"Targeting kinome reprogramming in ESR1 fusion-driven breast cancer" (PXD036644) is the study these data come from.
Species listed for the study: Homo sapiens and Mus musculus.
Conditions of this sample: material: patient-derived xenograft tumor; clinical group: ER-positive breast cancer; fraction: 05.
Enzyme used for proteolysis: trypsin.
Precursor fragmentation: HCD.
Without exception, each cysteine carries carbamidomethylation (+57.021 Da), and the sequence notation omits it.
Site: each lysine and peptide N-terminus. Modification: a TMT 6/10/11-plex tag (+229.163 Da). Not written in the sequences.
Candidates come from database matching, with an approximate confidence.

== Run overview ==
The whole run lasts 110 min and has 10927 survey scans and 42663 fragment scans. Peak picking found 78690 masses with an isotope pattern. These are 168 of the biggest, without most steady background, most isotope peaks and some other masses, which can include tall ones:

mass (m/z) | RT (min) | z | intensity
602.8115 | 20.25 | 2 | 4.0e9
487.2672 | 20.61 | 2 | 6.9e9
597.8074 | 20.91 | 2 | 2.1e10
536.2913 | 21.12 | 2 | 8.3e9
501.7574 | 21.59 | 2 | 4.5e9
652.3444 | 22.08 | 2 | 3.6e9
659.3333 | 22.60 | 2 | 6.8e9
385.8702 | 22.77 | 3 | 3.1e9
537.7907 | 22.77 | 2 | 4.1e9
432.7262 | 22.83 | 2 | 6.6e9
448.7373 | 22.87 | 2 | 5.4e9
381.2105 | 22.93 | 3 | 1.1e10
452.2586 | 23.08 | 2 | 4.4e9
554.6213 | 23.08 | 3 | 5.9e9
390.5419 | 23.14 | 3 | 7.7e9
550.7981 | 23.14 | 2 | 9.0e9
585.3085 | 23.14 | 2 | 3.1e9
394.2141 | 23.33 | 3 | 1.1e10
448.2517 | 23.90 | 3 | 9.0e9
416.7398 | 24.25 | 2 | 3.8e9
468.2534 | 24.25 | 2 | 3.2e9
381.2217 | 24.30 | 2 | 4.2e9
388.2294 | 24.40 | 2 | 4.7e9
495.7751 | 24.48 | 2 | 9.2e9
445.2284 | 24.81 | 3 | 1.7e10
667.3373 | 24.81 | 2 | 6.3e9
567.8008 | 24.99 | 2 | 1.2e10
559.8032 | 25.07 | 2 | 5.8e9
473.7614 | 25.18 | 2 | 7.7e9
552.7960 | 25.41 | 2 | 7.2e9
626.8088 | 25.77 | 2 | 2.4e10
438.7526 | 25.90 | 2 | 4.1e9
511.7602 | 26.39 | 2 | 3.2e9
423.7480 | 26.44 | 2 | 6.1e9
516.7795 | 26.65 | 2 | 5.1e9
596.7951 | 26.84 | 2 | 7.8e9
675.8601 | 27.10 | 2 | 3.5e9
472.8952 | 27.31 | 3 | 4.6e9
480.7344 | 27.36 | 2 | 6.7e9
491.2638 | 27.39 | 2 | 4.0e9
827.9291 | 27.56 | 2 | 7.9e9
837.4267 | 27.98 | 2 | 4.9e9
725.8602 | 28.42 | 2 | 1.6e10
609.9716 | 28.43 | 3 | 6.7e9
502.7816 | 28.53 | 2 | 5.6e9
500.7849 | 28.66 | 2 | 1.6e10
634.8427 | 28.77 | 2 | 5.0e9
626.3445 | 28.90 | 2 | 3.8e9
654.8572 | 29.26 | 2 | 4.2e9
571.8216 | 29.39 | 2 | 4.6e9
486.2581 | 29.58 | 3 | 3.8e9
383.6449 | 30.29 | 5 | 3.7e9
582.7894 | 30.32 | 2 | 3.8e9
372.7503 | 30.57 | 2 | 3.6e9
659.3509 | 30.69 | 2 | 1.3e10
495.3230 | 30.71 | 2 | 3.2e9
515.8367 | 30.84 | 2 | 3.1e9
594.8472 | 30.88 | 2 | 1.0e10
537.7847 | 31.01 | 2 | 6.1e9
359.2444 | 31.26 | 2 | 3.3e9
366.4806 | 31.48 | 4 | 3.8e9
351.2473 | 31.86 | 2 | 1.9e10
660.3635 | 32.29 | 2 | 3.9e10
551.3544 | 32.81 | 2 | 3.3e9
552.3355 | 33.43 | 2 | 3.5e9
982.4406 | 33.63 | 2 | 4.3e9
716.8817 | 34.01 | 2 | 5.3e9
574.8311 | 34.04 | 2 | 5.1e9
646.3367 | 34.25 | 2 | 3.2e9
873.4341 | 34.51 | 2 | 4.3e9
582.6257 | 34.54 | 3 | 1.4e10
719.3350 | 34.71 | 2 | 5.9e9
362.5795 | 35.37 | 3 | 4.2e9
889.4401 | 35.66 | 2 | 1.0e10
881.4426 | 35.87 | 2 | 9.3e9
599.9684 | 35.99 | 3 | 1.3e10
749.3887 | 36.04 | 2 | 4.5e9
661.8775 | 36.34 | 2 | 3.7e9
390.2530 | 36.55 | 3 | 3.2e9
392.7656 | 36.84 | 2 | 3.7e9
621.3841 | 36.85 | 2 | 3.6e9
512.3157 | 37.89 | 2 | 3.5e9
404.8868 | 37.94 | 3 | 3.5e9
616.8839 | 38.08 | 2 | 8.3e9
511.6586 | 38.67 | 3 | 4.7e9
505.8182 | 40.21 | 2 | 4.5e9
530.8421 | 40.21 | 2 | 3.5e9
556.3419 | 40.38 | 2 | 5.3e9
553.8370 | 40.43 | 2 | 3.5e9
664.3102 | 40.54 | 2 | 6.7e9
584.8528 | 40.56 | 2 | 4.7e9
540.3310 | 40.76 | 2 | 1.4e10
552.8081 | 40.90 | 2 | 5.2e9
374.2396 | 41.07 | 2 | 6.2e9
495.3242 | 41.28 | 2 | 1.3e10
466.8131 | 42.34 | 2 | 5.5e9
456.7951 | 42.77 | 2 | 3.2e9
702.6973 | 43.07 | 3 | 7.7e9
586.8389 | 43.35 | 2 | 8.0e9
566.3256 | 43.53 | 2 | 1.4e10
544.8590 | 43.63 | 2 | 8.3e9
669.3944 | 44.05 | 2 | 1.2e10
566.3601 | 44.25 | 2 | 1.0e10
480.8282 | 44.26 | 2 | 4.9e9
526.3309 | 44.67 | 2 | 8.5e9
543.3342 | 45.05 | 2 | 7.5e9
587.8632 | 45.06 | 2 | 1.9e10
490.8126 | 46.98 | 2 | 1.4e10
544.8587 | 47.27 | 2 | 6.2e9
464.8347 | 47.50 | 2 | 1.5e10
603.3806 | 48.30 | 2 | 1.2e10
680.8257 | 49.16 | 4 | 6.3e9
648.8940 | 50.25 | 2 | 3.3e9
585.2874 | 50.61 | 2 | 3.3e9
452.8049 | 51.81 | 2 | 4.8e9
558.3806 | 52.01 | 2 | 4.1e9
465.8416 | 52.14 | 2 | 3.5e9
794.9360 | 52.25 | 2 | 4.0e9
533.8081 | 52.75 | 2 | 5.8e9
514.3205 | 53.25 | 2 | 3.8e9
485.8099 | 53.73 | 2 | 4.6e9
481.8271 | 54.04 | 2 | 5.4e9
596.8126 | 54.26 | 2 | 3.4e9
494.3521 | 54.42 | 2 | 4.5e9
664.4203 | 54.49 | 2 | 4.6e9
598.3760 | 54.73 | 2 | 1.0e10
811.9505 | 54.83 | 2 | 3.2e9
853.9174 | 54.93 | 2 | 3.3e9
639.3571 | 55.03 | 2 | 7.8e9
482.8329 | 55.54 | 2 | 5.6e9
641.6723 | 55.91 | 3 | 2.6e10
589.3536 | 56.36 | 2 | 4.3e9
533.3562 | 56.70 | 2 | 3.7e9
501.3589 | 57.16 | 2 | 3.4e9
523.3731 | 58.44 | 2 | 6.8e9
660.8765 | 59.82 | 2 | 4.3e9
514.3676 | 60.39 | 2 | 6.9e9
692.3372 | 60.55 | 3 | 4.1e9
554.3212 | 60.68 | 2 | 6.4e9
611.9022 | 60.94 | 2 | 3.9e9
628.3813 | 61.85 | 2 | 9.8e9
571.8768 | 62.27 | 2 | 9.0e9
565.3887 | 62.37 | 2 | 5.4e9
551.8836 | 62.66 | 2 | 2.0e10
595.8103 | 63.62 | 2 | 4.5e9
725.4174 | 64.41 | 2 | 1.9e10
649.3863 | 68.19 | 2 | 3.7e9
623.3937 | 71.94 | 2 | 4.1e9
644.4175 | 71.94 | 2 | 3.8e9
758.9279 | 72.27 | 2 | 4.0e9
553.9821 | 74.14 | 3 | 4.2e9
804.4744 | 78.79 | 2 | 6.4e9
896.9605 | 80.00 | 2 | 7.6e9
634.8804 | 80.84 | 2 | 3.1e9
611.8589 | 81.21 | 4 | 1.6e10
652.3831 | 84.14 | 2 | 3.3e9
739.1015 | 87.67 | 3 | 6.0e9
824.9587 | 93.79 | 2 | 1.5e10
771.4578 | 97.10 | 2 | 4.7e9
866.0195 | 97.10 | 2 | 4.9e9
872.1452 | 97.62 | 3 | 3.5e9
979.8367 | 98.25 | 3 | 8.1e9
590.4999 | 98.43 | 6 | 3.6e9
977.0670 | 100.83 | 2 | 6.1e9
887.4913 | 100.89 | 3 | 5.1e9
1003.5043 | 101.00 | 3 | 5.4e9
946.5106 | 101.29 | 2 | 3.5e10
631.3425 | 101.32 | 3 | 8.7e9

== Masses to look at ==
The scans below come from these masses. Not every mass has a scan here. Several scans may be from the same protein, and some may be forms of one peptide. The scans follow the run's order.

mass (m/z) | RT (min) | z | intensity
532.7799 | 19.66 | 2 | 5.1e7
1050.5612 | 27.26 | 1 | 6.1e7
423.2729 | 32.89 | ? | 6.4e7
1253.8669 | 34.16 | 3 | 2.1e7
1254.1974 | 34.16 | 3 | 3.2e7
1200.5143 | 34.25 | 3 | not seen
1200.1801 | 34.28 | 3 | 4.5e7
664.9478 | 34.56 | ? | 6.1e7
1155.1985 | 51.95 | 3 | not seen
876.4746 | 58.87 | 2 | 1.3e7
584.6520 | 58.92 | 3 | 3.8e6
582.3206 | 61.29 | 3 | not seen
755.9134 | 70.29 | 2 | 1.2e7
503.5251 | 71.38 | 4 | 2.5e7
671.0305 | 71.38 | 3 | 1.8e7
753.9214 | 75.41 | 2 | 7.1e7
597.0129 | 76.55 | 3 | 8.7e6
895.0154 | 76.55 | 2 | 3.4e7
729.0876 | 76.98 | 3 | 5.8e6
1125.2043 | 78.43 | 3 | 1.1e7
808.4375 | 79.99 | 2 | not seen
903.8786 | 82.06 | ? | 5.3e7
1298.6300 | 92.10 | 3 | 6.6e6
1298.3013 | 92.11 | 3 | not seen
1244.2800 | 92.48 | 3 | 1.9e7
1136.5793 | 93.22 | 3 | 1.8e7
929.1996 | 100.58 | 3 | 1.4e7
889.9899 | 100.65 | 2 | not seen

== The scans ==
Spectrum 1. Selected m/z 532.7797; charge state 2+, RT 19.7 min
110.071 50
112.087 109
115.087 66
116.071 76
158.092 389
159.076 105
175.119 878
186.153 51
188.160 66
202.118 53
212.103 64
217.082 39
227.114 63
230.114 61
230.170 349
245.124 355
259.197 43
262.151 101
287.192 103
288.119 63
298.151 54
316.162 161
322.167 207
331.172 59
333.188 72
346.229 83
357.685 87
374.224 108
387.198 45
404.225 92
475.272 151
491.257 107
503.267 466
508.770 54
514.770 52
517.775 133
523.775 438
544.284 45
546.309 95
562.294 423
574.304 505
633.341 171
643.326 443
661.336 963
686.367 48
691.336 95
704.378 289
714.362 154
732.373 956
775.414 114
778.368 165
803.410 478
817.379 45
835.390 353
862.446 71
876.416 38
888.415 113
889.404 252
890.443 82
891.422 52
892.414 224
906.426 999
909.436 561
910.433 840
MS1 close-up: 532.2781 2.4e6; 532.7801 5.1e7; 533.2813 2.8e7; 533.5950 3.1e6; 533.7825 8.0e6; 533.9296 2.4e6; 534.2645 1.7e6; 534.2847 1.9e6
Assigned peaks:
  175.119 y1
  262.151 y2
  333.188 y3
  404.225 y4
  491.257 y5
  562.294 y6
  691.336 y7
  778.368 y8
  287.192 b1
  374.224 b2
  503.267 b3
  574.304 b4
  661.336 b5
  732.373 b6
  803.410 b7
  890.443 b8
  158.092 y1-NH3
  245.124 y2-NH3
  316.162 y3-NH3
  387.198 y4-NH3
  544.284 y6-H2O
  643.326 b5-H2O
  714.362 b6-H2O
  259.197 a1
  346.229 a2
  475.272 a3
  546.309 a4
  633.341 a5
  704.378 a6
  775.414 a7
  862.446 a8
  523.775 parent-H2O++
  159.076 AS internal
  212.103 ASA-H2O internal
  217.082 SE internal
  230.114 ASA internal
  288.119 SEA internal
  112.087 imm R-NH3
  230.170 whole tag
Candidate peptides:
* GSEASAASR [99%]
Protein: Huntingtin (HTT, P42858)

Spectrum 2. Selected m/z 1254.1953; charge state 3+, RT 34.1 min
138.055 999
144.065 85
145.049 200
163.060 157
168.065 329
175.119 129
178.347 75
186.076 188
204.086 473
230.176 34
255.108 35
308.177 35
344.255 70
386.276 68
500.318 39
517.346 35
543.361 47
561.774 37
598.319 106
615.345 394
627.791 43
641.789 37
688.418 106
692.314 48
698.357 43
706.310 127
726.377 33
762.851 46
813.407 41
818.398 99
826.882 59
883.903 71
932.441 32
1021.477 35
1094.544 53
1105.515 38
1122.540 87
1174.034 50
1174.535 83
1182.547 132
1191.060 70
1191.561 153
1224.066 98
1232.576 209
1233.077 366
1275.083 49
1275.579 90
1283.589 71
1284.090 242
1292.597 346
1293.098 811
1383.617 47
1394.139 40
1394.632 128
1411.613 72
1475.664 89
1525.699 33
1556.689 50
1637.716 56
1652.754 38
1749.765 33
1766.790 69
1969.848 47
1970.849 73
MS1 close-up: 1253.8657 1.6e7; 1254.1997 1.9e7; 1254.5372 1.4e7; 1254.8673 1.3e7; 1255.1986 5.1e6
Assigned peaks:
  175.119 y1
  386.276 b1
  500.318 b2
  615.345 b3
  308.177 b3++
  1122.540 b8
  561.774 b8++
  641.789 b9++
  1411.613 b10
  706.310 b10++
  762.851 b11++
  1652.754 b12
  826.882 b12++
  1766.790 b13
  883.903 b13++
  598.319 b3-NH3
  726.377 b5-NH3
  813.407 b6-NH3
  1105.515 b8-NH3
  1749.765 b13-NH3
  1094.544 a8
  1383.617 a10
  138.055 ox HexNAc fragment
  144.065 ox HexNAc fragment
  168.065 ox HexNAc-2H2O
  186.076 ox HexNAc-H2O
  204.086 ox HexNAc
  1191.060 Y0++
  1292.597 Y1++
  1394.139 Y2++
  1191.561 Y0++ isotope
  1293.098 Y1++ isotope
  1394.632 Y2++ isotope
Candidate peptides:
* RNDAGSYECEIQNPASAN[+1378.4757]R as its M+1 isotope [90%]
Protein: Cell adhesion molecule CEACAM6 (CEACAM6, P40199)

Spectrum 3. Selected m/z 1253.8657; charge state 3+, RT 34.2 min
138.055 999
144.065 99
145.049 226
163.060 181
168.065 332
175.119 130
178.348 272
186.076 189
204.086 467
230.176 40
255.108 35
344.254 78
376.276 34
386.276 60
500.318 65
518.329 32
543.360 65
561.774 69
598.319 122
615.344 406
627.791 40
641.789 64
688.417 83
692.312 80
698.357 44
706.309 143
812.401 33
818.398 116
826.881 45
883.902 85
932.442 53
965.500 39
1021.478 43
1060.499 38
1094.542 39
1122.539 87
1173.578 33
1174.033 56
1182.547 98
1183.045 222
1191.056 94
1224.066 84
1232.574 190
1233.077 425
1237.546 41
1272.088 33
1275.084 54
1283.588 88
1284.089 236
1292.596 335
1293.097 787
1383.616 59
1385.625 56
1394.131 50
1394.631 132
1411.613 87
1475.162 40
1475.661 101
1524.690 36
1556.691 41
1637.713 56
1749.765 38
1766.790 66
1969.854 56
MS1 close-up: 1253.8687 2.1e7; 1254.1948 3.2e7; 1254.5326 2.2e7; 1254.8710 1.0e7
Assigned peaks:
  175.119 y1
  386.276 b1
  500.318 b2
  615.344 b3
  1122.539 b8
  561.774 b8++
  641.789 b9++
  1411.613 b10
  706.309 b10++
  1524.690 b11
  826.881 b12++
  1766.790 b13
  883.902 b13++
  932.442 b14++
  598.319 b3-NH3
  1749.765 b13-NH3
  1094.542 a8
  1383.616 a10
  138.055 ox HexNAc fragment
  144.065 ox HexNAc fragment
  168.065 ox HexNAc-2H2O
  186.076 ox HexNAc-H2O
  204.086 ox HexNAc
  1191.056 Y0++
  1292.596 Y1++
  1394.131 Y2++
  1475.162 Y3++
  1293.097 Y1++ isotope
  1394.631 Y2++ isotope
  1475.661 Y3++ isotope
Candidate peptides:
* RNDAGSYECEIQNPASAN[+1378.4757]R [90%]
Protein: Cell adhesion molecule CEACAM6 (CEACAM6, P40199)

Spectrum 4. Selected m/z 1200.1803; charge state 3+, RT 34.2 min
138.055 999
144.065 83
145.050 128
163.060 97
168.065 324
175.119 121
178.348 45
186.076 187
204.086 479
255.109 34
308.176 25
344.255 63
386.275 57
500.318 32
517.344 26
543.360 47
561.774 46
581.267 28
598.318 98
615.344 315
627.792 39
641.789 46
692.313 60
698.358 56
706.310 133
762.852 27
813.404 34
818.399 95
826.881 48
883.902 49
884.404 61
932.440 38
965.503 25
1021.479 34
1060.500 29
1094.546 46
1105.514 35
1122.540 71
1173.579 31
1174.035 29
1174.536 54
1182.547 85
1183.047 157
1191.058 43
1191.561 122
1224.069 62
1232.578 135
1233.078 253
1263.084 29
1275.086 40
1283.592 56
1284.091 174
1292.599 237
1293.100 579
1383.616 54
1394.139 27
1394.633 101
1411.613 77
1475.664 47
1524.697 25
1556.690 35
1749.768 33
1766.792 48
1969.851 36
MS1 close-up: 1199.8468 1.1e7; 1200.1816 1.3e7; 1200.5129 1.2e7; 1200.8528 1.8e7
Assigned peaks:
  175.119 y1
  386.275 b1
  500.318 b2
  615.344 b3
  308.176 b3++
  1122.540 b8
  561.774 b8++
  641.789 b9++
  1411.613 b10
  706.310 b10++
  1524.697 b11
  762.852 b11++
  826.881 b12++
  1766.792 b13
  883.902 b13++
  598.318 b3-NH3
  813.404 b6-NH3
  1105.514 b8-NH3
  1749.768 b13-NH3
  1094.546 a8
  1383.616 a10
  138.055 ox HexNAc fragment
  144.065 ox HexNAc fragment
  168.065 ox HexNAc-2H2O
  186.076 ox HexNAc-H2O
  204.086 ox HexNAc
  1191.058 Y0++
  1292.599 Y1++
  1394.139 Y2++
  884.404 b13++ isotope
  1191.561 Y0++ isotope
  1293.100 Y1++ isotope
  1394.633 Y2++ isotope
Candidate peptides:
* RNDAGSYECEIQNPASAN[+1216.4229]R as its M+1 isotope [90%]
Protein: Cell adhesion molecule CEACAM6 (CEACAM6, P40199)

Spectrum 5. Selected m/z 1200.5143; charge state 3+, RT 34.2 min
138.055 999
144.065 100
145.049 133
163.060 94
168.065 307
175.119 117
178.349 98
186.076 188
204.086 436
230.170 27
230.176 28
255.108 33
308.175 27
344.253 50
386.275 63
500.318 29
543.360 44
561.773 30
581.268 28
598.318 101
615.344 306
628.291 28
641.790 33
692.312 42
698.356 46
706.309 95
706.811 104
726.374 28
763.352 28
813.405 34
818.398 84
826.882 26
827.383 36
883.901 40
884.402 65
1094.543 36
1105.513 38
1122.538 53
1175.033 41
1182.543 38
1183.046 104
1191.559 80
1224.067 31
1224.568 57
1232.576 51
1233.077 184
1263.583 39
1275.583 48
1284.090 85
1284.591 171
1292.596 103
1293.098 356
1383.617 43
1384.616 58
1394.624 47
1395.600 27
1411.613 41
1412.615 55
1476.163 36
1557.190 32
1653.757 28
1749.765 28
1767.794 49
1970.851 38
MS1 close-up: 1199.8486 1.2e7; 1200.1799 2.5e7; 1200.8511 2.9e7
Assigned peaks: no assignments
Candidate peptides: not identified

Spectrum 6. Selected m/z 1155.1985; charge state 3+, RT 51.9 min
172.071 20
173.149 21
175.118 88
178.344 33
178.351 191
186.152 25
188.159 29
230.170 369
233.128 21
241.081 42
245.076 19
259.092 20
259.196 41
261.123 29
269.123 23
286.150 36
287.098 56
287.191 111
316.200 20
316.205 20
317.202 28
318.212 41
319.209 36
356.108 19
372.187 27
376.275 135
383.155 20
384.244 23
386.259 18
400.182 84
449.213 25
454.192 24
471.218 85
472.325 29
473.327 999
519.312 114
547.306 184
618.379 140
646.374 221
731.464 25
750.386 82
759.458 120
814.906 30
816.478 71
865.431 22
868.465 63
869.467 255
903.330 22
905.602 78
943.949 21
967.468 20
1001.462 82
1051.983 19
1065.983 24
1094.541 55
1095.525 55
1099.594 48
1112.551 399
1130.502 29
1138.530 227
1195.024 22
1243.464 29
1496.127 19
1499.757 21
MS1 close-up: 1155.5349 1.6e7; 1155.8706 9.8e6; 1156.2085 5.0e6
Assigned peaks:
  376.275 y1
  473.327 y2
  287.191 b1
  384.244 b2
  547.306 b3
  646.374 b4
  759.458 b5
  816.478 b6
  1099.594 b9
  1499.757 b12
  750.386 b12++
  814.906 b13++
  943.949 b15++
  1001.462 b16++
  1065.983 b17++
  1130.502 b18++
  1195.024 b19++
  1496.127 b24++
  259.196 a1
  519.312 a3
  618.379 a4
  731.464 a5
  233.128 PY-CO internal
  241.081 EE-H2O internal
  245.076 ED internal
  259.092 EE internal
  261.123 PY internal
  286.150 RE internal
  230.170 whole tag
Candidate peptides:
* GPYVLGPADREDEEEDEEEEEQTDPK [99%]
Protein: 1-phosphatidylinositol 4,5-bisphosphate phosphodiesterase beta-3 (PLCB3, Q01970)

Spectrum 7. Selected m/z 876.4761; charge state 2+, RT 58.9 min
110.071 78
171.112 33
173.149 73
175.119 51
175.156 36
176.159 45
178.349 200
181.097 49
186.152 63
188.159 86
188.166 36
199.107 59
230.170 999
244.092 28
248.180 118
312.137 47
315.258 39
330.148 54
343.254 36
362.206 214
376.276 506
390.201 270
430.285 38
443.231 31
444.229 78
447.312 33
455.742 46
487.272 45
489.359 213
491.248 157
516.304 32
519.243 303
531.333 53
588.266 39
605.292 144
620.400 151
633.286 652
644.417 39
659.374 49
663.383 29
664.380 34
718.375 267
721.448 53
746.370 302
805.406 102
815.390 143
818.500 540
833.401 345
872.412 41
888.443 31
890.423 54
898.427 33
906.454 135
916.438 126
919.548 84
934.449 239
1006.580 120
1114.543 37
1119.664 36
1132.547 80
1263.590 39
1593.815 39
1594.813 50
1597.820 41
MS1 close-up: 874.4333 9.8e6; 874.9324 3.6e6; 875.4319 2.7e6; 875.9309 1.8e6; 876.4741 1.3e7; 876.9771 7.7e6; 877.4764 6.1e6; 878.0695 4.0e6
Assigned peaks:
  376.276 y1
  489.359 y2
  620.400 y3
  721.448 y4
  818.500 y5
  919.548 y6
  1006.580 y7
  1119.664 y8
  390.201 b1
  519.243 b2
  633.286 b3
  746.370 b4
  833.401 b5
  934.449 b6
  1132.547 b8
  1263.590 b9
  815.390 b5-H2O
  916.438 b6-H2O
  1114.543 b8-H2O
  362.206 a1
  491.248 a2
  605.292 a3
  718.375 a4
  805.406 a5
  906.454 a6
  171.112 TP-CO internal
  181.097 TP-H2O internal
  199.107 TP internal
  244.092 EN internal
  312.137 PTM-H2O internal
  330.148 PTM internal
  443.231 PTML internal
  230.170 whole tag
Candidate peptides:
* CENLSTPTMLK [99%]
Protein: Huntingtin (HTT, P42858)

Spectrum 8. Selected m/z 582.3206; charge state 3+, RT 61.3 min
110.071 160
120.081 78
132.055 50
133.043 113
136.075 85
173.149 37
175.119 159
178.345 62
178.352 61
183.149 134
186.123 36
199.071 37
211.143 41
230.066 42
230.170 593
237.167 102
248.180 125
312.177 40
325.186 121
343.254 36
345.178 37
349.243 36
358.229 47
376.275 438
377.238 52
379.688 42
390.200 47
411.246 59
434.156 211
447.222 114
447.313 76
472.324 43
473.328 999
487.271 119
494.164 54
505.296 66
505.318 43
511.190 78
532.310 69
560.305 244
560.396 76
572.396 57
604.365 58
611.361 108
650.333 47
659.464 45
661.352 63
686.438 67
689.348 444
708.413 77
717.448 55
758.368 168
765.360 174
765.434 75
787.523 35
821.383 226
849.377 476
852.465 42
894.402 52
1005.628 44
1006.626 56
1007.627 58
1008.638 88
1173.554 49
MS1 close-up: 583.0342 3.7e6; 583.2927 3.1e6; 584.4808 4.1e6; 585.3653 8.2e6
Assigned peaks:
  376.275 y1
  473.328 y2
  237.167 y2++
  572.396 y3
  686.438 y4
  390.200 b1
  447.222 b2
  560.305 b3
  689.348 b4
  849.377 b5
  1173.554 b8
  532.310 a3
  661.352 a4
  821.383 a5
  183.149 PL-CO internal
  211.143 PL internal
  325.186 PLN internal
  133.043 imm C(cam)
  230.170 whole tag
Candidate peptides:
* CGLECPLNVPK [99%]
Protein: Methyl-CpG-binding domain protein 6 (MBD6, Q96DN6)

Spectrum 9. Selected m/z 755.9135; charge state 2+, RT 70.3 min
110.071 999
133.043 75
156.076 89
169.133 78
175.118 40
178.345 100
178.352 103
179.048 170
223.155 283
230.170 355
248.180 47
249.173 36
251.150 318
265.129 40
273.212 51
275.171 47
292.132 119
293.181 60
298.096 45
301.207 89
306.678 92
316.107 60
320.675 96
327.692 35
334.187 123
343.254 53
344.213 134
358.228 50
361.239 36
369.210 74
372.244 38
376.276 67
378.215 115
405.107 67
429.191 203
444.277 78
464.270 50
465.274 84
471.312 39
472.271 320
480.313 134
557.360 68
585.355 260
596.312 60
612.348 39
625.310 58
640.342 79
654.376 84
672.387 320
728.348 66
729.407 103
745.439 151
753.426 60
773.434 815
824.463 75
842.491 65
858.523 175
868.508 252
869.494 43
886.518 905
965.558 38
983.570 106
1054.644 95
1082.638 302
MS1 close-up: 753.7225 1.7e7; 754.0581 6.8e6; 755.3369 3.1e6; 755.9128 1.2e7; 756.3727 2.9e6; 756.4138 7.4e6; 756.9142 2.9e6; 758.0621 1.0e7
Assigned peaks:
  179.048 y1
  292.132 y2
  429.191 y3
  625.310 y5
  344.213 b1
  472.271 b2
  585.355 b3
  672.387 b4
  773.434 b5
  886.518 b6
  983.570 b7
  1082.638 b8
  654.376 b4-H2O
  868.508 b6-H2O
  869.494 b6-NH3
  965.558 b7-H2O
  444.277 a2
  557.360 a3
  745.439 a5
  858.523 a6
  1054.644 a8
  223.155 HL-CO internal
  251.150 HL internal
  334.187 PVH internal
  110.071 imm H
  133.043 imm C(cam)
  230.170 whole tag
Candidate peptides:
* NQLSTLPVHLC [99%]
Protein: DISP complex protein LRCH3 (LRCH3, Q96II8)

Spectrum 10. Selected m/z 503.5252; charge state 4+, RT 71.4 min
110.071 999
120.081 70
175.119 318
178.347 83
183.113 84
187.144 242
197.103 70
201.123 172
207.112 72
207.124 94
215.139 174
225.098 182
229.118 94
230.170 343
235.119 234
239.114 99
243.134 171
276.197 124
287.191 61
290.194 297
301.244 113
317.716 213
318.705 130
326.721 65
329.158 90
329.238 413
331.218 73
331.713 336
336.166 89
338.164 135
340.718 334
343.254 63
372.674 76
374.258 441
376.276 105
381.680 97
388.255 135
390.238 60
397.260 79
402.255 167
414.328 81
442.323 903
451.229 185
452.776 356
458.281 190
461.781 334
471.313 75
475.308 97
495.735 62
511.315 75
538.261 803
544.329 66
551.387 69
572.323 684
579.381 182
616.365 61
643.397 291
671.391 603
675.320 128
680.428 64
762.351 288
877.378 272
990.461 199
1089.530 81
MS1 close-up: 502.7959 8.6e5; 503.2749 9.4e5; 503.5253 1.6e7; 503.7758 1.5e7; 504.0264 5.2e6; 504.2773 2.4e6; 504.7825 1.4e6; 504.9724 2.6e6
Assigned peaks:
  175.119 y1
  451.229 y3
  538.261 y4
  675.320 y5
  338.164 y5++
  762.351 y6
  381.680 y6++
  877.378 y7
  990.461 y8
  495.735 y8++
  1089.530 y9
  329.238 b1
  442.323 b2
  579.381 b3
  290.194 b3++
  680.428 b4
  340.718 b4++
  397.260 b5++
  461.781 b6++
  511.315 b7++
  329.158 y5-H2O++
  372.674 y6-H2O++
  331.713 b4-H2O++
  388.255 b5-H2O++
  452.776 b6-H2O++
  616.365 b9-H2O++
  301.244 a1
  414.328 a2
  551.387 a3
  187.144 TL-CO internal
  197.103 SH-CO internal
  201.123 EV-CO internal
  215.139 TL internal
  225.098 SH internal
  229.118 EV internal
  239.114 HT internal
  243.134 LE internal
  110.071 imm H
  120.081 imm F
  230.170 whole tag
Candidate peptides:
* VLHTLEVLDSHSFER [99%]
Protein: Mediator of RNA polymerase II transcription subunit 12 (MED12, Q93074)

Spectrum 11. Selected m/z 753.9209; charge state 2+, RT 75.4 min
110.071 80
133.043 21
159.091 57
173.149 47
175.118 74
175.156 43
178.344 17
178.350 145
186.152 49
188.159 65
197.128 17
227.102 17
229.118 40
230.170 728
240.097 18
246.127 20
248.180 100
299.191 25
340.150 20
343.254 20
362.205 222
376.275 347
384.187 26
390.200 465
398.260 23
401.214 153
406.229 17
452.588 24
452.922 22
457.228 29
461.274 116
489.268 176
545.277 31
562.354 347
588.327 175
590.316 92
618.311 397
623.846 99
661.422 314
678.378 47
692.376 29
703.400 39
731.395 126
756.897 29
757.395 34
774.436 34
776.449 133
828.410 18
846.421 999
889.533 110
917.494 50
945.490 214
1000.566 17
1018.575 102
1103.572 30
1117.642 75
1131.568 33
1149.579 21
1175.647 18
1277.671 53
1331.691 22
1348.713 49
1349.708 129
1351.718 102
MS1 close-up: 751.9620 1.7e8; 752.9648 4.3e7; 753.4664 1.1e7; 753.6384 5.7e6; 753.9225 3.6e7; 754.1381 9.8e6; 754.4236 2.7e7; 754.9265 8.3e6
Assigned peaks:
  376.275 y1
  562.354 y2
  661.422 y3
  776.449 y4
  889.533 y5
  1018.575 y6
  1117.642 y7
  390.200 b1
  489.268 b2
  618.311 b3
  731.395 b4
  846.421 b5
  945.490 b6
  1131.568 b7
  1000.566 y6-H2O
  828.410 b5-H2O
  362.205 a1
  461.274 a2
  590.316 a3
  703.400 a4
  917.494 a6
  1103.572 a7
  229.118 VE internal
  457.228 VELD internal
  133.043 imm C(cam)
  159.091 imm W
  230.170 whole tag
Candidate peptides:
* CVELDVWK [99%]
Protein: 1-phosphatidylinositol 4,5-bisphosphate phosphodiesterase beta-3 (PLCB3, Q01970)

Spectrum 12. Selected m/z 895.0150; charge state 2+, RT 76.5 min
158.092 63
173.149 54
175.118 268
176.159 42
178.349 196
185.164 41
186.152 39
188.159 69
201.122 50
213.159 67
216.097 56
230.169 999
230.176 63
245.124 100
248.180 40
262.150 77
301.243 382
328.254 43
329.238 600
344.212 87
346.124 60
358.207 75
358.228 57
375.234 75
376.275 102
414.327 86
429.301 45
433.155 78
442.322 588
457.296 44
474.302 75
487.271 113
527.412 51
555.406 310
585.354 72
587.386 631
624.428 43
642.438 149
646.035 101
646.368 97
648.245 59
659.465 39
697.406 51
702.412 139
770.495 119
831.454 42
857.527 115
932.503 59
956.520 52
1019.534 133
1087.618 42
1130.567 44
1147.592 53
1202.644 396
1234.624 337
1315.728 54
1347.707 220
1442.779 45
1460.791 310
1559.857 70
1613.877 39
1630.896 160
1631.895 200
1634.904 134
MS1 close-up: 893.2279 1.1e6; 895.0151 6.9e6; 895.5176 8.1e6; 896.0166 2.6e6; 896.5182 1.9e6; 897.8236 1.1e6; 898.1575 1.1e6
Assigned peaks:
  175.118 y1
  262.150 y2
  375.234 y3
  474.302 y4
  587.386 y5
  702.412 y6
  831.454 y7
  932.503 y8
  1019.534 y9
  1147.592 y10
  1234.624 y11
  1347.707 y12
  1460.791 y13
  329.238 b1
  442.322 b2
  555.406 b3
  642.438 b4
  770.495 b5
  857.527 b6
  1087.618 b8
  1202.644 b9
  1315.728 b10
  158.092 y1-NH3
  245.124 y2-NH3
  358.207 y3-NH3
  1130.567 y10-NH3
  1442.779 y13-H2O
  624.428 b4-H2O
  301.243 a1
  414.327 a2
  527.412 a3
  185.164 IV-CO internal
  201.122 IS internal
  213.159 IV internal
  216.097 SQ internal
  346.124 TED internal
  433.155 STED internal
  230.169 whole tag
Candidate peptides:
* VLISQSTEDIVLSR [99%]
Protein: Huntingtin (HTT, P42858)

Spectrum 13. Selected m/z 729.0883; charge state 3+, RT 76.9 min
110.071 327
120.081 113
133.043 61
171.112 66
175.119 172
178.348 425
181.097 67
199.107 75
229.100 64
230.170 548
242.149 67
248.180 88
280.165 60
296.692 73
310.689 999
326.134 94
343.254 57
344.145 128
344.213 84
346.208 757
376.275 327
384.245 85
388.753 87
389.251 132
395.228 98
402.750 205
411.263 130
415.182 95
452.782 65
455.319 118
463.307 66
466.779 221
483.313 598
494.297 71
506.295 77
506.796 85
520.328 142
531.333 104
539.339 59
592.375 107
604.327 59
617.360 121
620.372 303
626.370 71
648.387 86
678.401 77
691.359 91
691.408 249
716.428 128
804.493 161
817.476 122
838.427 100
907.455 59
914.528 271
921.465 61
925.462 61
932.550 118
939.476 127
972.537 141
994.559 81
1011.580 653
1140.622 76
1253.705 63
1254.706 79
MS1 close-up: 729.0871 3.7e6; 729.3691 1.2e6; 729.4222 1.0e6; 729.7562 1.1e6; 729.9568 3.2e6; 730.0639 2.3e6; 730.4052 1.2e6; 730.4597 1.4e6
Assigned peaks:
  175.119 y1
  389.251 y3
  617.360 y5
  716.428 y6
  817.476 y7
  914.528 y8
  1011.580 y9
  506.295 y9++
  1140.622 y10
  1253.705 y11
  384.245 b2
  483.313 b3
  620.372 b4
  310.689 b4++
  691.408 b5
  346.208 b5++
  804.493 b6
  402.750 b6++
  932.550 b7
  466.779 b7++
  994.559 y9-NH3
  1254.706 b10-NH3
  455.319 a3
  592.375 a4
  171.112 PT-CO internal
  181.097 PT-H2O internal
  199.107 PT internal
  242.149 LQ internal
  395.228 PPTV internal
  494.297 PPTVV internal
  110.071 imm H
  230.170 whole tag
  506.796 y9++ isotope
Candidate peptides:
* PGVHALQLEPPTVVETLR [99%]
Protein: 1-phosphatidylinositol 4,5-bisphosphate phosphodiesterase beta-3 (PLCB3, Q01970)

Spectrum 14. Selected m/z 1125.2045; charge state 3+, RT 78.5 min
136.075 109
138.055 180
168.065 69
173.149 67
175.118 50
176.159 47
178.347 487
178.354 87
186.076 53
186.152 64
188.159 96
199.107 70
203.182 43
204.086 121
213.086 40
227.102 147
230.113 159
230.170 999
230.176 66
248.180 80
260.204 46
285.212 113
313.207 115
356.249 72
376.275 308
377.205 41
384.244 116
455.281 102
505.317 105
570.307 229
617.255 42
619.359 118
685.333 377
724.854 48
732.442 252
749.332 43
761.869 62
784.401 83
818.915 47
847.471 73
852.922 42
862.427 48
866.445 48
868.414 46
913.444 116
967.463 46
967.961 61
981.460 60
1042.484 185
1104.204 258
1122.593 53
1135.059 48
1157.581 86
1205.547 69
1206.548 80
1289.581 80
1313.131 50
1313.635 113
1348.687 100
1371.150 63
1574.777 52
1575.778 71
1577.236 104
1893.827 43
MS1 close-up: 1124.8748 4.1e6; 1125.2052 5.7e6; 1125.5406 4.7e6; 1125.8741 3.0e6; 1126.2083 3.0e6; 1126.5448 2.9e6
Assigned peaks: no assignments
Candidate peptides: not identified
Part of the spectrum fits: M[+15.9949]AADDVEEYMIERPEPEFQDLNEK [z=3] - y1 376.275, y2 505.317, y3 619.359, y4 732.442, b5 749.332, y5 847.471, y7 1122.593, y9 1348.687

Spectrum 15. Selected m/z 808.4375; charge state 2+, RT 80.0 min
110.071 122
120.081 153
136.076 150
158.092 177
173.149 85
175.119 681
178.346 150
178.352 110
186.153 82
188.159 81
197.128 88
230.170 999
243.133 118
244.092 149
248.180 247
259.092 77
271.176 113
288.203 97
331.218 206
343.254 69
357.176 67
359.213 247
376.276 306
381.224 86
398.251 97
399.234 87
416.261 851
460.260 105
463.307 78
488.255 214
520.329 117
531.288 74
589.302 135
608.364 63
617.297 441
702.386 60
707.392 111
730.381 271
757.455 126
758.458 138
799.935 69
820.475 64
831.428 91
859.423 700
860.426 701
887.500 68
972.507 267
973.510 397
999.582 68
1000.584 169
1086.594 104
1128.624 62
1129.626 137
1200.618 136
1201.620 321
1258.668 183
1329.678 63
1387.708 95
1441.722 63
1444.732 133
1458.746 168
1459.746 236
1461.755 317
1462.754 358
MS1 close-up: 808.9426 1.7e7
Assigned peaks:
  175.119 y1
  288.203 y2
  416.261 y3
  531.288 y4
  757.455 y6
  999.582 y8
  1128.624 y9
  359.213 b1
  488.255 b2
  617.297 b3
  730.381 b4
  859.423 b5
  972.507 b6
  1200.618 b8
  158.092 y1-NH3
  271.176 y2-NH3
  398.251 y3-H2O
  399.234 y3-NH3
  331.218 a1
  460.260 a2
  589.302 a3
  702.386 a4
  831.428 a5
  243.133 EL internal
  244.092 DQ internal
  259.092 EE internal
  357.176 IDQ internal
  230.170 whole tag
  860.426 b5 isotope
Candidate peptides:
* EEELELIDQLR [99%]
Protein: DISP complex protein LRCH3 (LRCH3, Q96II8)

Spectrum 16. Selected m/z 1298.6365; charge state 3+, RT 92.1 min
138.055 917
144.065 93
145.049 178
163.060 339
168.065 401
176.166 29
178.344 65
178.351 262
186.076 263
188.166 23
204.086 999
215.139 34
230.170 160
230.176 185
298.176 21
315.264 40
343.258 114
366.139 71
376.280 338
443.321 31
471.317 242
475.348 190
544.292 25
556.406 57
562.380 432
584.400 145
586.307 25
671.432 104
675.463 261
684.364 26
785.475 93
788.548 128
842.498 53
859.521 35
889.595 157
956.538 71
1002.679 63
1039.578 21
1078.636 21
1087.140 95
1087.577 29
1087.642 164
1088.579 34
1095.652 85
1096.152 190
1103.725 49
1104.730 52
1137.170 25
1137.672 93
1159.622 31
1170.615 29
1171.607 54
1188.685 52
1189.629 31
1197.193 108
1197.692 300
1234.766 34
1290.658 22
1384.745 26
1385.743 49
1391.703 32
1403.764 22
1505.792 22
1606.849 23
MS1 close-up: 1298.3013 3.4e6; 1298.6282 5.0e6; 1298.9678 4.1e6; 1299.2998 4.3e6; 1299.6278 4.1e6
Assigned peaks:
  376.280 y1
  475.348 y2
  562.380 y3
  675.463 y4
  788.548 y5
  889.595 y6
  1002.679 y7
  1103.725 y8
  1234.766 y9
  343.258 b1
  471.317 b2
  584.400 b3
  671.432 b4
  785.475 b5
  842.498 b6
  956.538 b7
  1087.577 b8
  1170.615 b9-H2O
  1171.607 b9-NH3
  1384.745 b11-H2O
  1385.743 b11-NH3
  315.264 a1
  443.321 a2
  556.406 a3
  138.055 ox HexNAc fragment
  144.065 ox HexNAc fragment
  168.065 ox HexNAc-2H2O
  186.076 ox HexNAc-H2O
  204.086 ox HexNAc
  366.139 ox HexHexNAc
  1095.652 Y0++
  1197.193 Y1++
  215.139 TL internal
  230.170 whole tag
  1088.579 b8 isotope
  1096.152 Y0++ isotope
  1104.730 y8 isotope
  1197.692 Y1++ isotope
Candidate peptides:
* LQLSNGN[+1702.5813]MTLTLLSVK as its M+1 isotope [90%]
Protein: Cell adhesion molecule CEACAM6 (CEACAM6, P40199)

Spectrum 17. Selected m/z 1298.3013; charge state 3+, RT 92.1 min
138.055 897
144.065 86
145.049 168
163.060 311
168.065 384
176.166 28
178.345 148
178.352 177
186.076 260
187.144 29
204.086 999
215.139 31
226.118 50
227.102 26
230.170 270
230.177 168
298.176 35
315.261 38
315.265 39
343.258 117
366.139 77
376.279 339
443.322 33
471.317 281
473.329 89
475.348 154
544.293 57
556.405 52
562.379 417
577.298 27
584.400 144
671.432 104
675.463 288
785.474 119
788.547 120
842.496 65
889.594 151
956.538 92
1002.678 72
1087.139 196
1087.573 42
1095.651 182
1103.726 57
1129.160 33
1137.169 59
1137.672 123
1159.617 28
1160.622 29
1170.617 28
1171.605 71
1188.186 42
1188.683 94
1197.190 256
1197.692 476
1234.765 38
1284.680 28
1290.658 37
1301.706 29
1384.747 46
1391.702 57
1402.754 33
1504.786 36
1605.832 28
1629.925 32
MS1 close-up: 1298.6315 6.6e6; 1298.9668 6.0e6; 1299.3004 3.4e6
Assigned peaks:
  376.279 y1
  475.348 y2
  562.379 y3
  675.463 y4
  788.547 y5
  889.594 y6
  1002.678 y7
  1103.726 y8
  1234.765 y9
  343.258 b1
  471.317 b2
  584.400 b3
  671.432 b4
  785.474 b5
  842.496 b6
  956.538 b7
  1087.573 b8
  1301.706 b10
  1402.754 b11
  1170.617 b9-H2O
  1171.605 b9-NH3
  1284.680 b10-NH3
  1384.747 b11-H2O
  315.261 a1
  443.322 a2
  556.405 a3
  138.055 ox HexNAc fragment
  144.065 ox HexNAc fragment
  168.065 ox HexNAc-2H2O
  186.076 ox HexNAc-H2O
  204.086 ox HexNAc
  366.139 ox HexHexNAc
  1095.651 Y0++
  1197.190 Y1++
  187.144 TL-CO internal
  215.139 TL internal
  230.170 whole tag
  1197.692 Y1++ isotope
Candidate peptides:
* LQLSNGN[+1702.5813]MTLTLLSVK [90%]
Protein: Cell adhesion molecule CEACAM6 (CEACAM6, P40199)

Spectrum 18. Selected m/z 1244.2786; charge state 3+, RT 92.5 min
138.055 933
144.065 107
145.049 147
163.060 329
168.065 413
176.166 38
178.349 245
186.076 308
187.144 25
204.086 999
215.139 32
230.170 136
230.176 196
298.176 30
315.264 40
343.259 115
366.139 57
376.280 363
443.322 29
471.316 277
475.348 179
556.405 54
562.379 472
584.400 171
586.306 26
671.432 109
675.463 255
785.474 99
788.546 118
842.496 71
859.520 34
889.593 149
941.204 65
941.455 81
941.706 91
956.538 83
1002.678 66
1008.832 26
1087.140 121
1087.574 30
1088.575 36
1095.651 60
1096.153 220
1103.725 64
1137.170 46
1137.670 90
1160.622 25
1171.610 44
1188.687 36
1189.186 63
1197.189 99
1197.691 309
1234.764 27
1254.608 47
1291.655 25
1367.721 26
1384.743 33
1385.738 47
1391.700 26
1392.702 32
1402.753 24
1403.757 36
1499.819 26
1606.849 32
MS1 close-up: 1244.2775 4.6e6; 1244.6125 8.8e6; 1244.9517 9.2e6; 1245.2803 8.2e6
Assigned peaks:
  376.280 y1
  475.348 y2
  562.379 y3
  675.463 y4
  788.546 y5
  889.593 y6
  1002.678 y7
  1103.725 y8
  1234.764 y9
  343.259 b1
  471.316 b2
  584.400 b3
  671.432 b4
  785.474 b5
  842.496 b6
  956.538 b7
  1087.574 b8
  1402.753 b11
  1171.610 b9-NH3
  1384.743 b11-H2O
  1385.738 b11-NH3
  315.264 a1
  443.322 a2
  556.405 a3
  138.055 ox HexNAc fragment
  144.065 ox HexNAc fragment
  168.065 ox HexNAc-2H2O
  186.076 ox HexNAc-H2O
  204.086 ox HexNAc
  366.139 ox HexHexNAc
  1095.651 Y0++
  1197.189 Y1++
  187.144 TL-CO internal
  215.139 TL internal
  230.170 whole tag
  1088.575 b8 isotope
  1403.757 b11 isotope
Candidate peptides:
* LQLSNGN[+1540.5285]MTLTLLSVK [90%]
Protein: Cell adhesion molecule CEACAM6 (CEACAM6, P40199)

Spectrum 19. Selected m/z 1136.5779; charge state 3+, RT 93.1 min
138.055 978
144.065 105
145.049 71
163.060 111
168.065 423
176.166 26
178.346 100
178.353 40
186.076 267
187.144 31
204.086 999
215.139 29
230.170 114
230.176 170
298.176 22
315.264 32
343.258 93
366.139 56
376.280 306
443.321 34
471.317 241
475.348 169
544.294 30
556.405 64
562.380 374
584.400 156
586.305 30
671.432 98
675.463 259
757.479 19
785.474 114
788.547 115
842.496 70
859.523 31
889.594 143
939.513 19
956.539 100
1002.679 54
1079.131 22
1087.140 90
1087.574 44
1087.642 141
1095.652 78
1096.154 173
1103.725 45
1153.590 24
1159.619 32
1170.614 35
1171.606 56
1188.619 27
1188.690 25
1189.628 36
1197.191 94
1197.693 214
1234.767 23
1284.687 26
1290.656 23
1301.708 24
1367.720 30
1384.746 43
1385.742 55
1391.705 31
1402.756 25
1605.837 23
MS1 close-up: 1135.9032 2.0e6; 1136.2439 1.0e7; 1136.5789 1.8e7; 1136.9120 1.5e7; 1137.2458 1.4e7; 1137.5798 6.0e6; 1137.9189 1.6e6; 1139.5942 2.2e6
Assigned peaks:
  376.280 y1
  475.348 y2
  562.380 y3
  675.463 y4
  788.547 y5
  889.594 y6
  1002.679 y7
  1103.725 y8
  1234.767 y9
  343.258 b1
  471.317 b2
  584.400 b3
  671.432 b4
  785.474 b5
  842.496 b6
  956.539 b7
  1087.574 b8
  1188.619 b9
  1301.708 b10
  1402.756 b11
  939.513 b7-NH3
  1170.614 b9-H2O
  1171.606 b9-NH3
  1284.687 b10-NH3
  1384.746 b11-H2O
  1385.742 b11-NH3
  315.264 a1
  443.321 a2
  556.405 a3
  757.479 a5
  138.055 ox HexNAc fragment
  144.065 ox HexNAc fragment
  168.065 ox HexNAc-2H2O
  186.076 ox HexNAc-H2O
  204.086 ox HexNAc
  366.139 ox HexHexNAc
  1095.652 Y0++
  1197.191 Y1++
  187.144 TL-CO internal
  215.139 TL internal
  230.170 whole tag
  1096.154 Y0++ isotope
  1189.628 b9 isotope
  1197.693 Y1++ isotope
Candidate peptides:
* LQLSNGN[+1216.4229]MTLTLLSVK as its M+1 isotope [90%]
Protein: Cell adhesion molecule CEACAM6 (CEACAM6, P40199)

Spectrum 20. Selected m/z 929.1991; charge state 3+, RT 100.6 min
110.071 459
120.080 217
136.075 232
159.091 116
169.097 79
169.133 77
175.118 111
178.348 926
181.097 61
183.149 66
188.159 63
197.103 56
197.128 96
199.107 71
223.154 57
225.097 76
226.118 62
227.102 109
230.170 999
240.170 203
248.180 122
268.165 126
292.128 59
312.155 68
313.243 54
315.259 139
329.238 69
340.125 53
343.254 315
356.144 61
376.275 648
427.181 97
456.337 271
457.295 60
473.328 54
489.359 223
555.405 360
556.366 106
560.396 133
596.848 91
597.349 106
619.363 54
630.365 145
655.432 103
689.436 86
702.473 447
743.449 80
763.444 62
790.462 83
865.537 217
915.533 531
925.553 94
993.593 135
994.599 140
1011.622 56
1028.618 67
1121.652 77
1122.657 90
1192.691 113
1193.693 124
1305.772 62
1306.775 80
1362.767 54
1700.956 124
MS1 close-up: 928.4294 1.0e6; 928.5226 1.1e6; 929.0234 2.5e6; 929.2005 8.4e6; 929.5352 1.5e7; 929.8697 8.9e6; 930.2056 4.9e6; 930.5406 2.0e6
Assigned peaks:
  376.275 y1
  489.359 y2
  560.396 y3
  689.436 y4
  915.533 y6
  1028.618 y7
  343.254 b1
  456.337 b2
  555.405 b3
  702.473 b4
  865.537 b5
  993.593 b6
  1121.652 b7
  1192.691 b8
  1305.772 b9
  315.259 a1
  197.103 SH-CO internal
  199.107 PE-CO internal
  225.097 SH internal
  227.102 PE internal
  292.128 YQ internal
  340.125 DSH internal
  356.144 PEE internal
  427.181 PEEA internal
  110.071 imm H
  120.080 imm F
  136.075 imm Y
  230.170 whole tag
  994.599 b6 isotope
  1122.657 b7 isotope
  1193.693 b8 isotope
  1306.775 b9 isotope
Candidate peptides:
* LLVFYQQALLDSHLPEEALK [99%]
Protein: Centrosome-associated protein ALMS1 (ALMS1, Q8TCU4)

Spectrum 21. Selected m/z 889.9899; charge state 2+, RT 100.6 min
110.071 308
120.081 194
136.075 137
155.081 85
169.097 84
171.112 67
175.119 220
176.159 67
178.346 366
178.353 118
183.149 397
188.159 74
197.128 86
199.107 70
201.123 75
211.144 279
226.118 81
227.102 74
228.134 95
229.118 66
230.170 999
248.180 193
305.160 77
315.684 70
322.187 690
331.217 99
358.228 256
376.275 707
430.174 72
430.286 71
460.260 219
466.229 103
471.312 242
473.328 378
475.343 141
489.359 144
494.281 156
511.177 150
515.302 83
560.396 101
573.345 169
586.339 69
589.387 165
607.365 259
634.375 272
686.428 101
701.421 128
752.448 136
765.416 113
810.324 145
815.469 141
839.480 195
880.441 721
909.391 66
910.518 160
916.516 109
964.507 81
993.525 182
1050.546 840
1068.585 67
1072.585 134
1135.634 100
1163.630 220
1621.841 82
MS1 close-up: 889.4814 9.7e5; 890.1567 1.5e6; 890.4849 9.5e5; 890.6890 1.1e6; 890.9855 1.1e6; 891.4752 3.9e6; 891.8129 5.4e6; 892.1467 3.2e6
Assigned peaks:
  175.119 y1
  322.187 y2
  964.507 y8
  331.217 b1
  460.260 b2
  573.345 b3
  686.428 b4
  815.469 b5
  916.516 b6
  305.160 y2-NH3
  120.081 imm F
  230.170 whole tag
Candidate peptides:
* TELLETLAEIDFR [99%]
Protein: Huntingtin (HTT, P42858)

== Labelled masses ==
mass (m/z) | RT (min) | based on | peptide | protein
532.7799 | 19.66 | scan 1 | GSEASAASR | HTT
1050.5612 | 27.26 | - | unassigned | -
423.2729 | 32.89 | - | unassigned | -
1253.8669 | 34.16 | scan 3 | RNDAGSYECEIQNPASAN[+1378.4757]R | CEACAM6
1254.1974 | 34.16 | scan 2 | RNDAGSYECEIQNPASAN[+1378.4757]R as its M+1 isotope | CEACAM6
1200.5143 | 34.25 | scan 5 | unassigned | -
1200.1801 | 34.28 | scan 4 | RNDAGSYECEIQNPASAN[+1216.4229]R as its M+1 isotope | CEACAM6
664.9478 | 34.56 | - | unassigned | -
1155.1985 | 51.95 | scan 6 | GPYVLGPADREDEEEDEEEEEQTDPK | PLCB3
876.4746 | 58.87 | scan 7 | CENLSTPTMLK | HTT
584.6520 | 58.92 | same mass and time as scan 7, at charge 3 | CENLSTPTMLK | HTT
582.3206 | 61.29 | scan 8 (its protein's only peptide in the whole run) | CGLECPLNVPK | MBD6 (rests on one peptide)
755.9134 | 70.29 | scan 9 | NQLSTLPVHLC | LRCH3
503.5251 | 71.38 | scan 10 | VLHTLEVLDSHSFER | MED12
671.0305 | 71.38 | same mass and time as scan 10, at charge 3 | VLHTLEVLDSHSFER | MED12
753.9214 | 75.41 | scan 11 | CVELDVWK | PLCB3
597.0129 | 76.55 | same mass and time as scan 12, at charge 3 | VLISQSTEDIVLSR | HTT
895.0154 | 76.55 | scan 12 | VLISQSTEDIVLSR | HTT
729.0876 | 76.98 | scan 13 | PGVHALQLEPPTVVETLR | PLCB3
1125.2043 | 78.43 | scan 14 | unassigned | -
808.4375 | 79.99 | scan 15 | EEELELIDQLR | LRCH3
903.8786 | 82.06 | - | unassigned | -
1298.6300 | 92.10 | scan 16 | LQLSNGN[+1702.5813]MTLTLLSVK as its M+1 isotope | CEACAM6
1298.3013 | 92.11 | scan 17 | LQLSNGN[+1702.5813]MTLTLLSVK | CEACAM6
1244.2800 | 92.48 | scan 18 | LQLSNGN[+1540.5285]MTLTLLSVK | CEACAM6
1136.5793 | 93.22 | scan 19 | LQLSNGN[+1216.4229]MTLTLLSVK as its M+1 isotope | CEACAM6
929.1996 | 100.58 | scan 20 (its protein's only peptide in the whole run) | LLVFYQQALLDSHLPEEALK | ALMS1 (rests on one peptide)
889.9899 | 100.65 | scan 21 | TELLETLAEIDFR | HTT

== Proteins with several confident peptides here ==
- Scans 1, 7, 12 and 21: 4 peptides of Huntingtin (HTT, P42858). These scans cover residues 866-878, 1203-1211, 1682-1695 and 1961-1971 of its 3142 residues.
- Scans 2, 3, 4, 16, 17, 18 and 19: 2 peptides of Cell adhesion molecule CEACAM6 (CEACAM6, P40199). These scans cover residues 191-225 of its 344 residues.
- Scans 6, 11 and 13: 3 peptides of 1-phosphatidylinositol 4,5-bisphosphate phosphodiesterase beta-3 (PLCB3, Q01970). These scans cover residues 6-23, 360-367 and 546-571 of its 1234 residues.
- Scans 9 and 15: 2 peptides of DISP complex protein LRCH3 (LRCH3, Q96II8). These scans cover residues 138-148 and 653-663 of its 777 residues.